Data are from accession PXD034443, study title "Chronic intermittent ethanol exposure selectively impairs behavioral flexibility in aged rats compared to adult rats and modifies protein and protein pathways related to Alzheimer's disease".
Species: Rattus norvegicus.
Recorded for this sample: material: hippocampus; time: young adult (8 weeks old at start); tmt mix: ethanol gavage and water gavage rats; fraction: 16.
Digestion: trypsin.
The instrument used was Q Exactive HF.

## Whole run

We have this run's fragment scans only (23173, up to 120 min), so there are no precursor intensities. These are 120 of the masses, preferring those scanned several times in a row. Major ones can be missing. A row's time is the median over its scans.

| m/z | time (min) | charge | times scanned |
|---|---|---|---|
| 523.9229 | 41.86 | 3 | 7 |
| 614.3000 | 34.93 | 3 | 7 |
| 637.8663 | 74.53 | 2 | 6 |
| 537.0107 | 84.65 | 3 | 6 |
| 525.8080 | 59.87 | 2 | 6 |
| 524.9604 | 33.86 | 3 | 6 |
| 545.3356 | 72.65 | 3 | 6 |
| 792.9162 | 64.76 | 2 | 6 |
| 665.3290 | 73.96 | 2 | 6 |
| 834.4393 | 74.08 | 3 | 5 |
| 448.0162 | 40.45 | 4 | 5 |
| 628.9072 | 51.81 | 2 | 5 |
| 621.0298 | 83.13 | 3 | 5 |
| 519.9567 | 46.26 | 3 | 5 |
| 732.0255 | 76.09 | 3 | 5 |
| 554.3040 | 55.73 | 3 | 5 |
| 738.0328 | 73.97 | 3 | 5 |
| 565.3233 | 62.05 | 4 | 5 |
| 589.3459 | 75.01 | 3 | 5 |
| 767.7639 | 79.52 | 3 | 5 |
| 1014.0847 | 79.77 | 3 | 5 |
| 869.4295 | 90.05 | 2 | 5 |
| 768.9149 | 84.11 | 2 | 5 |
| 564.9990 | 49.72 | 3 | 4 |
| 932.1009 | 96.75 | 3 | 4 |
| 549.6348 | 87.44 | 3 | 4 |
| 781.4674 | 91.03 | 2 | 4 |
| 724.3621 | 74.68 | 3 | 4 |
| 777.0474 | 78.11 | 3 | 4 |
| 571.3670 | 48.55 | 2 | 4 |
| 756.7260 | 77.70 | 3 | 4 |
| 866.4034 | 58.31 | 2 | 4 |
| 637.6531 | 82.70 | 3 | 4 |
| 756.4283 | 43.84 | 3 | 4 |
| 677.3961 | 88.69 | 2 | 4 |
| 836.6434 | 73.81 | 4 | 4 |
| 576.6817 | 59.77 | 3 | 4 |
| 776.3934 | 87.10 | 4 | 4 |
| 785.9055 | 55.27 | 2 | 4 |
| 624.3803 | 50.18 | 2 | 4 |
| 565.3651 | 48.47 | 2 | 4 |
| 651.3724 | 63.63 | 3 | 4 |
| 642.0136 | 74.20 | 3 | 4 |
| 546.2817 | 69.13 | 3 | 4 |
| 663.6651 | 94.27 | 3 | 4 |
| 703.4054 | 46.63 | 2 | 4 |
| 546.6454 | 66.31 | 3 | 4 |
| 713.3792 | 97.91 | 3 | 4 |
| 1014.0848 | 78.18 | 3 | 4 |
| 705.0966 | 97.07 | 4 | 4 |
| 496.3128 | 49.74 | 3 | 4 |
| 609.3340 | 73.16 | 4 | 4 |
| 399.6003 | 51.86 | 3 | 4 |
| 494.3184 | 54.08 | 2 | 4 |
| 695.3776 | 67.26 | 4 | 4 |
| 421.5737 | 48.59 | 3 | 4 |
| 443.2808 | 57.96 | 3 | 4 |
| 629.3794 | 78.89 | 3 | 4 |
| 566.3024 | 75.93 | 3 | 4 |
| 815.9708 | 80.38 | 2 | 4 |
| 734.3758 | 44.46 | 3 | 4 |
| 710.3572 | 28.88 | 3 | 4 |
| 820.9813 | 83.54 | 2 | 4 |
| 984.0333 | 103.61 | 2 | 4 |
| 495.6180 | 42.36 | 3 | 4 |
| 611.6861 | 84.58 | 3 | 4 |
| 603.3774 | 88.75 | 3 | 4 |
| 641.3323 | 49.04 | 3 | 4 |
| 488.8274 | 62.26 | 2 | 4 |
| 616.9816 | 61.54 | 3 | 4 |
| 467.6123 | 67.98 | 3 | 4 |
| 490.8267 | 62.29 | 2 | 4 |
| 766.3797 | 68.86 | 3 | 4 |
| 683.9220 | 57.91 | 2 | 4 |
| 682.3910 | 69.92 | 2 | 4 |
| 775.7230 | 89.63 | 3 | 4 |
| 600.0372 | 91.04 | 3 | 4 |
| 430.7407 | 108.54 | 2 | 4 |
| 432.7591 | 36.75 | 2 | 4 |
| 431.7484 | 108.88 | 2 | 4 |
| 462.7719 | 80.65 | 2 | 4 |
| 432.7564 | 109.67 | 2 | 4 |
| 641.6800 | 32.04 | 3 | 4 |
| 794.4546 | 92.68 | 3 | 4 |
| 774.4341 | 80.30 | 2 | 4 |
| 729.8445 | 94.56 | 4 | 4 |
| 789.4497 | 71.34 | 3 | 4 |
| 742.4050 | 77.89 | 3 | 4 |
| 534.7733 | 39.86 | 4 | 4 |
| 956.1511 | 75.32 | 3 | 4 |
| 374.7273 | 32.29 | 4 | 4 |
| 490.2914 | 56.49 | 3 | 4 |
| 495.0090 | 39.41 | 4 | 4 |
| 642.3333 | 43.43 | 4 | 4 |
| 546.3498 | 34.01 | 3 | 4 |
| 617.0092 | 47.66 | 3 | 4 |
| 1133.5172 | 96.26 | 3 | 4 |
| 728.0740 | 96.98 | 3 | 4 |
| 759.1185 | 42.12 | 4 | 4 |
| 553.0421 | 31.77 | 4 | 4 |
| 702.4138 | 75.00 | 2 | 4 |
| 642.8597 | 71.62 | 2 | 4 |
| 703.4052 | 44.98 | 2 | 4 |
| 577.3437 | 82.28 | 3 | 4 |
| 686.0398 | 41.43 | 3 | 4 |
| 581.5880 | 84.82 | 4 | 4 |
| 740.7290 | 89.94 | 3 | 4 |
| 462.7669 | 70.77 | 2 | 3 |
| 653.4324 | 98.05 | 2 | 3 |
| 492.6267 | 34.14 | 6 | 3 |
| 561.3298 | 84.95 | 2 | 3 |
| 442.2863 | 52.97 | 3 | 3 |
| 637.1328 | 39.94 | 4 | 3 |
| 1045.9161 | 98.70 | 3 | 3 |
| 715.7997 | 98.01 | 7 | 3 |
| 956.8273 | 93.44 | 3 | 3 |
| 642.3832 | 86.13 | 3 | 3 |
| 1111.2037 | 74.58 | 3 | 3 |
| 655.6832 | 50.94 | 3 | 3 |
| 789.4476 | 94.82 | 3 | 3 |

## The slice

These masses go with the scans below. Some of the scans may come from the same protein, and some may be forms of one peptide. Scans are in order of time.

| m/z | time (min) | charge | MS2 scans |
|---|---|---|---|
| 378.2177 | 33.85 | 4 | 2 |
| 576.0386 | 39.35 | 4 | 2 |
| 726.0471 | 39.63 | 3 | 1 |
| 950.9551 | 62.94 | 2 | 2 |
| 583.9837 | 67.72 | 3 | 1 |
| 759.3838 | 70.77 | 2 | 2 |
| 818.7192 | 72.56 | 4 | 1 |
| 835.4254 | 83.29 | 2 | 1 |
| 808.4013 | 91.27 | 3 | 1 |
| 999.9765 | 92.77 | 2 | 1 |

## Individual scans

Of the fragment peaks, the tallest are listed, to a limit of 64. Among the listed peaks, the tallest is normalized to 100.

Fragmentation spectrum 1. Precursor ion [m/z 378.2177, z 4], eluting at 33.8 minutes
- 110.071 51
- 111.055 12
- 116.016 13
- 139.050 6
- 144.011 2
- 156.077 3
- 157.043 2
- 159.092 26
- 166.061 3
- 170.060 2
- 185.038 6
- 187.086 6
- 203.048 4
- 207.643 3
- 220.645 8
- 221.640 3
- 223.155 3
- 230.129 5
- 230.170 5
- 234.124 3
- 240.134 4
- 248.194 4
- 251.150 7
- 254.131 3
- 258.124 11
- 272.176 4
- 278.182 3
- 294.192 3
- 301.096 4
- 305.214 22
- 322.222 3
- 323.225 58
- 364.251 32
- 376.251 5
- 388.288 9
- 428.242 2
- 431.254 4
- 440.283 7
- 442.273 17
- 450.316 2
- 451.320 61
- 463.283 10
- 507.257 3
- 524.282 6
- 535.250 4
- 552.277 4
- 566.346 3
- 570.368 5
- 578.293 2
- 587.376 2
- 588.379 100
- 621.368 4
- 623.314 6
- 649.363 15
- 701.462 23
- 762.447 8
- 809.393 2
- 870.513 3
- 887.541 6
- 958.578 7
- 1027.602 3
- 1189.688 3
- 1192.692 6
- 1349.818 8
Call: [TMTpro]-C[Carbamidomethyl]SAWLHK[TMTpro], probability 99%
Source protein: 1-acyl-sn-glycerol-3-phosphate acyltransferase delta (Agpat4, Q924S1)
Identified fragments:
- 110.071: imm. H
- 159.092: imm. W
- 223.155: internal LH-CO
- 230.129: internal AW-CO
- 251.150: internal LH
- 258.124: internal AW
- 305.214: whole tag
- 451.320: y1
- 524.282: a2
- 552.277: b2
- 570.368: y2-H2O
- 588.379: y2
- 623.314: b3
- 701.462: y3
- 809.393: b4
- 870.513: y4-NH3
- 887.541: y4
- 958.578: y5
- 1027.602: y6-H2O

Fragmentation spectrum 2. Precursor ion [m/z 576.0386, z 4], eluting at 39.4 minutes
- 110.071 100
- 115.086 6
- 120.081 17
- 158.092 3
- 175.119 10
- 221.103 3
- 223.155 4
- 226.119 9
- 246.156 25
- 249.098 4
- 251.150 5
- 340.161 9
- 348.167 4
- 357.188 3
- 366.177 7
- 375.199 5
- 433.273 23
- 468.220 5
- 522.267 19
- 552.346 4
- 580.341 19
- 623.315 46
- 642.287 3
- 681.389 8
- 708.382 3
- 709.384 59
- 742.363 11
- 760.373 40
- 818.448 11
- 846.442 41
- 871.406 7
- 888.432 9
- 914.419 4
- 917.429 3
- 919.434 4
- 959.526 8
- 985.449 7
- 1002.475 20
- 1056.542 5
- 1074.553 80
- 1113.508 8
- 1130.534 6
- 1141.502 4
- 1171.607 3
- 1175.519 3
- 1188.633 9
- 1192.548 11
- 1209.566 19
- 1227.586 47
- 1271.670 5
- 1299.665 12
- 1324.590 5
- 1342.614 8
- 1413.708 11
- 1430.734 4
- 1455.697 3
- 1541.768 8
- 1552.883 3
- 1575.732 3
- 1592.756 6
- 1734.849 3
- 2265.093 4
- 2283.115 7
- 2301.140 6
Call: [TMTpro]-QFEHLDPQNQHTFEAR, probability 99%
Source protein: Nucleobindin-1 (Nucb1, Q63083)
Identified fragments:
- 110.071: imm. H
- 120.081: imm. F
- 158.092: y1-NH3
- 175.119: y1
- 223.155: internal HL-CO
- 226.119: internal PQ
- 246.156: y2
- 251.150: internal HL
- 340.161: internal PQN
- 357.188: y3-H2O
- 366.177: internal HLD
- 375.199: y3
- 433.273: b1
- 468.220: internal PQNQ
- 522.267: y4
- 552.346: a2
- 580.341: b2
- 623.315: y5
- 681.389: a3
- 709.384: b3
- 742.363: y6-H2O
- 760.373: y6
- 818.448: a4
- 846.442: b4
- 871.406: y7-NH3
- 888.432: y7
- 959.526: b5
- 985.449: y8-NH3
- 1002.475: y8
- 1056.542: b6-H2O
- 1074.553: b6
- 1113.508: y9-NH3
- 1130.534: y9
- 1171.607: b7
- 1209.566: y10-H2O
- 1227.586: y10
- 1271.670: a8
- 1299.665: b8
- 1342.614: y11
- 1413.708: b9
- 1455.697: y12
- 1541.768: b10
- 1575.732: y13-NH3
- 1592.756: y13
- 2301.140: p

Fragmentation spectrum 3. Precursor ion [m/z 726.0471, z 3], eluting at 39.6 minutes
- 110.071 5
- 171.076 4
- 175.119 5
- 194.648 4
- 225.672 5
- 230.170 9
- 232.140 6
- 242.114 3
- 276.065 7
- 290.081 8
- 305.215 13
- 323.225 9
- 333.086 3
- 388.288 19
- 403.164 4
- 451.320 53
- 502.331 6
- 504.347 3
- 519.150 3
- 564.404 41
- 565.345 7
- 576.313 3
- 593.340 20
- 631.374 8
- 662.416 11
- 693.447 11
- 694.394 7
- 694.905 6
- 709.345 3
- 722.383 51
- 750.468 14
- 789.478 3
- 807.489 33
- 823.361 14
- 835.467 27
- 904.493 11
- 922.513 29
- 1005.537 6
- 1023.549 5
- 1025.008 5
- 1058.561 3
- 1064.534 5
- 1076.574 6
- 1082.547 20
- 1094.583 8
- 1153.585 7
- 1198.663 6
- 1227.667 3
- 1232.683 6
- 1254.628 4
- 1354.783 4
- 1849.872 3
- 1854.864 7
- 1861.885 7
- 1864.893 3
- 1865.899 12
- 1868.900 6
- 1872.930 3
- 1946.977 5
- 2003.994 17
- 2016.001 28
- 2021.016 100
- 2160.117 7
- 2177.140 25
Call: K[TMTpro]C[Carbamidomethyl]ELSTAC[Carbamidomethyl]DGGELK[TMTpro], probability 95% / [TMTpro]-KC[Carbamidomethyl]ELSTAC[Carbamidomethyl]DGGELK[TMTpro], probability 5%
The doubt is over which residue is modified.
Source protein: Diacylglycerol kinase gamma (Dgkg, P49620)
Identified fragments (top candidate):
- 276.065: internal C[Carbamidomethyl]D
- 290.081: internal C[Carbamidomethyl]E
- 305.215: whole tag
- 333.086: internal C[Carbamidomethyl]DG
- 403.164: internal C[Carbamidomethyl]EL
- 451.320: y1
- 564.404: y2
- 565.345: a2
- 576.313: b2-NH3
- 593.340: b2
- 693.447: y3
- 694.394: a3
- 722.383: b3
- 750.468: y4
- 789.478: y5-H2O
- 807.489: y5
- 835.467: b4
- 904.493: b5-H2O
- 1005.537: b6-H2O
- 1023.549: b6
- 1064.534: y7-H2O
- 1076.574: b7-H2O
- 1082.547: y7
- 1094.583: b7
- 1153.585: y8

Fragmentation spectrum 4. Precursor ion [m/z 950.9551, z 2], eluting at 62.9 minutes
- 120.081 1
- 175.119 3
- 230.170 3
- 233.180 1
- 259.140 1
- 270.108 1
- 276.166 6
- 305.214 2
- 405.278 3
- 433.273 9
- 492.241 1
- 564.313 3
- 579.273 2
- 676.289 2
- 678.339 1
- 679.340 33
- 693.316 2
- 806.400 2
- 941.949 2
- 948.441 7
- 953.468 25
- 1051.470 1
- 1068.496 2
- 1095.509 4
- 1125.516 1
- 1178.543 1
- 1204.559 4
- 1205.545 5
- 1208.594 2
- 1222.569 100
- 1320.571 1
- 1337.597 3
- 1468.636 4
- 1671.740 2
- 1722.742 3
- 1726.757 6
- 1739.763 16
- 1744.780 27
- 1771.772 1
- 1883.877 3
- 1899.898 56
Call: [TMTpro]-QMDPGDFINSSETR, probability 99%
Source protein: CLIP-associating protein 2 (Clasp2, Q99JD4)
Identified fragments:
- 120.081: imm. F
- 175.119: y1
- 259.140: y2-NH3
- 270.108: internal DPG
- 276.166: y2
- 305.214: whole tag
- 405.278: a1
- 433.273: b1
- 492.241: y4
- 564.313: b2
- 579.273: y5
- 676.289: y6-NH3
- 679.340: b3
- 693.316: y6
- 806.400: y7
- 941.949: p-H2O(2+)
- 948.441: b6
- 953.468: y8
- 1051.470: y9-NH3
- 1068.496: y9
- 1095.509: b7
- 1125.516: y10
- 1204.559: y11-H2O
- 1205.545: y11-NH3
- 1208.594: b8
- 1222.569: y11
- 1320.571: y12-NH3
- 1337.597: y12
- 1468.636: y13

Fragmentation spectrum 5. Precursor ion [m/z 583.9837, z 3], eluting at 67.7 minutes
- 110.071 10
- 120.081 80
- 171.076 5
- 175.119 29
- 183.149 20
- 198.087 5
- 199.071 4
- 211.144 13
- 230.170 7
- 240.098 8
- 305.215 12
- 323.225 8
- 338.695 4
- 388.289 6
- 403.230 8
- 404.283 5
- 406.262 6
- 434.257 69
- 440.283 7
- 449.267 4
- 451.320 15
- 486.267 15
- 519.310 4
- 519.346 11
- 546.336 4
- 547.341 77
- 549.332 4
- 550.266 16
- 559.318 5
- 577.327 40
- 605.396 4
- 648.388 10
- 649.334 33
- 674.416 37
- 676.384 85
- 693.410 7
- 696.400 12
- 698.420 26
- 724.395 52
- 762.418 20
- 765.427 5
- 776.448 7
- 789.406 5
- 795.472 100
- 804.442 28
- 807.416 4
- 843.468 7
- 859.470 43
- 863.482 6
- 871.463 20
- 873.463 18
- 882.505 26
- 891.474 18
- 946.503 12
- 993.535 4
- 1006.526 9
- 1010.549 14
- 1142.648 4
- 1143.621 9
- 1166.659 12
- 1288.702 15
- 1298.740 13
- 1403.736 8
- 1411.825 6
Call: [TMTpro]-EIEQSPLVM[Oxidation]LDR, probability 99%
Source protein: Diacylglycerol kinase gamma (Dgkg, P49620)
Identified fragments:
- 175.119: y1
- 183.149: internal PL-CO
- 211.144: internal PL
- 305.215: whole tag
- 403.230: y3
- 406.262: a1
- 434.257: b1
- 486.267: y4-CH4SO
- 519.346: a2
- 547.341: b2
- 550.266: y4
- 648.388: a3
- 649.334: y5
- 676.384: b3
- 698.420: y6-CH4SO
- 762.418: y6
- 776.448: a4
- 795.472: y7-CH4SO
- 804.442: b4
- 859.470: y7
- 863.482: a5
- 873.463: b5-H2O
- 882.505: y8-CH4SO
- 891.474: b5
- 946.503: y8

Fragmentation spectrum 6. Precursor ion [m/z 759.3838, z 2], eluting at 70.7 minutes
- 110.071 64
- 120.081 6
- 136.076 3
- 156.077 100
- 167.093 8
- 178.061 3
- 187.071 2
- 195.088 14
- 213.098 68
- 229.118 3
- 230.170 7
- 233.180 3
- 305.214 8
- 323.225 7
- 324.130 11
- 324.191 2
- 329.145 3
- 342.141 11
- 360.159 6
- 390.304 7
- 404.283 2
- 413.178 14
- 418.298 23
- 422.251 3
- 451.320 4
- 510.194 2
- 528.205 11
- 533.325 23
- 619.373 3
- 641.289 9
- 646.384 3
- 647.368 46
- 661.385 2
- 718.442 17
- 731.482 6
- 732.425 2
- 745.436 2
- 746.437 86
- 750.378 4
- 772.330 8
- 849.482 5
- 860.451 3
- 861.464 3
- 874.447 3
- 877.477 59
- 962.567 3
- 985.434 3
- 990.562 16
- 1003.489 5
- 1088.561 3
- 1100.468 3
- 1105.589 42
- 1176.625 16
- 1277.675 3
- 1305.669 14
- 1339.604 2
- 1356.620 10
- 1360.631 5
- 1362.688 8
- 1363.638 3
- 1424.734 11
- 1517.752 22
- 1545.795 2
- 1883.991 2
Call: [TMTpro]-LDNVMLDAEGH, probability 99%
Source protein: Protein kinase C gamma type (Prkcg, P63319)
Identified fragments:
- 110.071: imm. H
- 156.077: y1
- 187.071: internal DA
- 195.088: y2-H2O
- 213.098: y2
- 229.118: internal LD
- 305.214: whole tag
- 324.130: y3-H2O
- 329.145: internal DNV
- 342.141: y3
- 360.159: internal MLD
- 390.304: a1
- 413.178: y4
- 418.298: b1
- 510.194: y5-H2O
- 528.205: y5
- 533.325: b2
- 619.373: a3
- 641.289: y6
- 647.368: b3
- 718.442: a4
- 746.437: b4
- 750.378: p-H2O(2+)
- 772.330: y7
- 849.482: a5
- 860.451: b5-NH3
- 877.477: b5
- 962.567: a6
- 985.434: y9
- 990.562: b6
- 1088.561: b7-NH3
- 1100.468: y10
- 1105.589: b7
- 1176.625: b8
- 1277.675: a9
- 1305.669: b9
- 1362.688: b10
- 1517.752: p

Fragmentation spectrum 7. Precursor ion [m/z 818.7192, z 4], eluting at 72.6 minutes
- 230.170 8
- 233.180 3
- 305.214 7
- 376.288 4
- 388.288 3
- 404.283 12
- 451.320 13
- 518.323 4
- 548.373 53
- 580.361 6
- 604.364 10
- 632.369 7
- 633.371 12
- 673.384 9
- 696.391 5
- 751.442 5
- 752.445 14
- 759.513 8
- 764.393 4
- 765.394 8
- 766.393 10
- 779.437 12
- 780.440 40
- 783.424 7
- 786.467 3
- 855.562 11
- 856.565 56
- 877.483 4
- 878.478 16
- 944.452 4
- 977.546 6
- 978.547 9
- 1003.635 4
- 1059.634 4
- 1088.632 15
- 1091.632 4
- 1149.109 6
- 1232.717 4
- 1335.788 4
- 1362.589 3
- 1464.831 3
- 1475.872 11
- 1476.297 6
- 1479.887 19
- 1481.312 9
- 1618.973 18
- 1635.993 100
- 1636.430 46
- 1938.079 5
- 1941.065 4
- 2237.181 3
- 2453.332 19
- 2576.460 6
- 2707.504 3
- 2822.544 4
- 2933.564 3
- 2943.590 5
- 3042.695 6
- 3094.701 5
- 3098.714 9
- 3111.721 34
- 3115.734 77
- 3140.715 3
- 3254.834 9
Call: no peptide assigned

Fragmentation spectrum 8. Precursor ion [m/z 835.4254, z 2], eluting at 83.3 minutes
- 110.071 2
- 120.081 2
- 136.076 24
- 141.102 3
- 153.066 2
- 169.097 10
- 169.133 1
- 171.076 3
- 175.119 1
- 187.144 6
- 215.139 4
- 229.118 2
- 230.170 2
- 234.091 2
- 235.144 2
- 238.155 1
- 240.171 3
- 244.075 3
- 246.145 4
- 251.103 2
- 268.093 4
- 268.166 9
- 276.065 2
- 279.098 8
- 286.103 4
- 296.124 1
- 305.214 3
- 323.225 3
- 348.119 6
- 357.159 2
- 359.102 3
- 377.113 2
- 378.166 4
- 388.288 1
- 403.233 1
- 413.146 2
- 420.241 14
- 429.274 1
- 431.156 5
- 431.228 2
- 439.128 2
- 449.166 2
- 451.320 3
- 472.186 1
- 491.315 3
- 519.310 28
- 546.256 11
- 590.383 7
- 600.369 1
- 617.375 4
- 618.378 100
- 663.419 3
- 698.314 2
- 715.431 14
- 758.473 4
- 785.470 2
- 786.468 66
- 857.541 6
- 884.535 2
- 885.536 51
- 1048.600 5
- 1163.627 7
Call: [TMTpro]-DVVPAVYDC[Carbamidomethyl]TLN, probability 99%
Source protein: 1-acyl-sn-glycerol-3-phosphate acyltransferase delta (Agpat4, Q924S1)
Identified fragments:
- 136.076: imm. Y
- 141.102: internal PA-CO
- 169.097: internal PA
- 187.144: internal TL-CO
- 215.139: internal TL
- 229.118: y2-NH3
- 246.145: y2
- 251.103: internal YD-CO
- 268.166: internal VPA
- 276.065: internal DC[Carbamidomethyl]
- 279.098: internal YD
- 305.214: whole tag
- 359.102: internal DC[Carbamidomethyl]T-H2O
- 377.113: internal DC[Carbamidomethyl]T
- 378.166: internal VYD
- 420.241: b1
- 431.228: internal PAVY
- 439.128: internal YDC[Carbamidomethyl]
- 491.315: a2
- 519.310: b2
- 546.256: internal PAVYD
- 590.383: a3
- 600.369: b3-H2O
- 618.378: b3
- 715.431: b4
- 758.473: a5
- 786.468: b5
- 857.541: a6
- 885.536: b6
- 1048.600: b7
- 1163.627: b8

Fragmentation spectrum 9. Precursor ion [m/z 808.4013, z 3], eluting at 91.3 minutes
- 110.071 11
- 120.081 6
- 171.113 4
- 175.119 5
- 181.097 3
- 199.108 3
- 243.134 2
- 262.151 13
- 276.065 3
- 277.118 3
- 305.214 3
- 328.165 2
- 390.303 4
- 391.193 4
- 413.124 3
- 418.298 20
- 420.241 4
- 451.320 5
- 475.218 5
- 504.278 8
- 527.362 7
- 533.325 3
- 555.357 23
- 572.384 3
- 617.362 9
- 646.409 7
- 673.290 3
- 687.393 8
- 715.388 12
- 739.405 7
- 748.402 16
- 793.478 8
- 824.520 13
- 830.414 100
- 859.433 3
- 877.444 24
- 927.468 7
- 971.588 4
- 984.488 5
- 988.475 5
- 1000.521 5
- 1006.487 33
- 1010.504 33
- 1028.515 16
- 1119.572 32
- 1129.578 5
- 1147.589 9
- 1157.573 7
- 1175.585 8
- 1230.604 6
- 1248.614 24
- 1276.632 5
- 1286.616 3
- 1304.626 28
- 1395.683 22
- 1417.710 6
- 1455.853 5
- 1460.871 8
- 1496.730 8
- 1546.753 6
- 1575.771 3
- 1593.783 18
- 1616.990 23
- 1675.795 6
Call: [TMTpro]-LHC[Carbamidomethyl]DPTFELEEMILESR, probability 99%
Source protein: Serine/threonine-protein kinase 32C (Stk32c, D4A3D9)
Identified fragments:
- 110.071: imm. H
- 120.081: imm. F
- 171.113: internal PT-CO
- 175.119: y1
- 181.097: internal PT-H2O
- 199.108: internal PT
- 243.134: internal EL
- 262.151: y2
- 276.065: internal C[Carbamidomethyl]D
- 277.118: internal FE
- 305.214: whole tag
- 390.303: a1
- 391.193: y3
- 413.124: internal HC[Carbamidomethyl]D
- 418.298: b1
- 475.218: internal PTFE
- 504.278: y4
- 527.362: a2
- 555.357: b2
- 617.362: y5
- 687.393: a3
- 715.388: b3
- 748.402: y6
- 830.414: b4
- 859.433: y7-H2O
- 877.444: y7
- 927.468: b5
- 988.475: y8-H2O
- 1000.521: a6
- 1006.487: y8
- 1010.504: b6-H2O
- 1028.515: b6
- 1119.572: y9
- 1147.589: a7
- 1157.573: b7-H2O
- 1175.585: b7
- 1230.604: y10-H2O
- 1248.614: y10
- 1276.632: a8
- 1286.616: b8-H2O
- 1304.626: b8
- 1395.683: y11
- 1417.710: b9
- 1496.730: y12
- 1546.753: b10
- 1575.771: y13-H2O
- 1593.783: y13
- 1675.795: b11

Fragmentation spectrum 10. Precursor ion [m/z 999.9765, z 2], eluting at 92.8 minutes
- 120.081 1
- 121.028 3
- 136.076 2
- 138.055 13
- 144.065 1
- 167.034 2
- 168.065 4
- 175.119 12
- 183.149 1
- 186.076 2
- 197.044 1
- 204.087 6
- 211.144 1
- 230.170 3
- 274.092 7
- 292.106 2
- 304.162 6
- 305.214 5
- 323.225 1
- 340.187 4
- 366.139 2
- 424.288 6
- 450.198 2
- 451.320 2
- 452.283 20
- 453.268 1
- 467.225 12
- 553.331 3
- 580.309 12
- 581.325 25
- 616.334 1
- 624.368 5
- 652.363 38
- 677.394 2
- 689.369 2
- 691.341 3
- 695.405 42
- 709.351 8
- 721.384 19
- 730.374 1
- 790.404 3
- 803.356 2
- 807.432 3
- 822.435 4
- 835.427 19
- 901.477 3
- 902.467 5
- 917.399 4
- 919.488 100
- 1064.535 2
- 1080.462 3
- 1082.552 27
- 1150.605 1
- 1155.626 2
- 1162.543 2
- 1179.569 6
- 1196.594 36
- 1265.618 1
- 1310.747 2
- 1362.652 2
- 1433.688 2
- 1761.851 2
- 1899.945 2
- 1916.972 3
Call: [TMTpro]-FEAC[Trioxidation]NYPLELYER, probability 90%
Source protein: Protein kinase C gamma type (Prkcg, P63319)
Identified fragments:
- 120.081: imm. F
- 136.076: imm. Y
- 175.119: y1
- 183.149: internal PL-CO
- 211.144: internal PL
- 304.162: y2
- 305.214: whole tag
- 340.187: internal PLE
- 424.288: a1
- 450.198: y3-NH3
- 452.283: b1
- 453.268: internal PLEL
- 467.225: y3
- 553.331: a2
- 580.309: y4
- 581.325: b2
- 616.334: internal PLELY
- 624.368: a3
- 652.363: b3
- 691.341: y5-H2O
- 709.351: y5
- 803.356: b4
- 822.435: y6
- 901.477: y7-H2O
- 902.467: y7-NH3
- 917.399: b5
- 919.488: y7
- 1064.535: y8-H2O
- 1080.462: b6
- 1082.552: y8
- 1179.569: y9-NH3
- 1196.594: y9

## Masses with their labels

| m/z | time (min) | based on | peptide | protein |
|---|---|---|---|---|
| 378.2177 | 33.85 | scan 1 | [TMTpro]-C[Carbamidomethyl]SAWLHK[TMTpro] | Agpat4 |
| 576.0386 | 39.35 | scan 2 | [TMTpro]-QFEHLDPQNQHTFEAR | Nucb1 |
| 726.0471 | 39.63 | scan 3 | K[TMTpro]C[Carbamidomethyl]ELSTAC[Carbamidomethyl]DGGELK[TMTpro] (site uncertain) | Dgkg |
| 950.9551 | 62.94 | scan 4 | [TMTpro]-QMDPGDFINSSETR | Clasp2 |
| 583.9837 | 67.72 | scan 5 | [TMTpro]-EIEQSPLVM[Oxidation]LDR | Dgkg |
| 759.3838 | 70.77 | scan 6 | [TMTpro]-LDNVMLDAEGH | Prkcg |
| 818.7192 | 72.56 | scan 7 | unknown | - |
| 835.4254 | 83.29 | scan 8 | [TMTpro]-DVVPAVYDC[Carbamidomethyl]TLN | Agpat4 |
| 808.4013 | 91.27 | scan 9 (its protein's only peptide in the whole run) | [TMTpro]-LHC[Carbamidomethyl]DPTFELEEMILESR | Stk32c (rests on one peptide) |
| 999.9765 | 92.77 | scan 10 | [TMTpro]-FEAC[Trioxidation]NYPLELYER | Prkcg |

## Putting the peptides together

- Scans 1 and 8: 2 peptides of 1-acyl-sn-glycerol-3-phosphate acyltransferase delta (Agpat4, Q924S1). These scans cover residues 220-231 and 270-276 of its 378 residues.
- Scans 3 and 5: 2 peptides of Diacylglycerol kinase gamma (Dgkg, P49620). These scans cover residues 373-386 and 543-554 of its 788 residues.
- Scans 6 and 10: 2 peptides of Protein kinase C gamma type (Prkcg, P63319). These scans cover residues 302-314 and 483-493 of its 697 residues.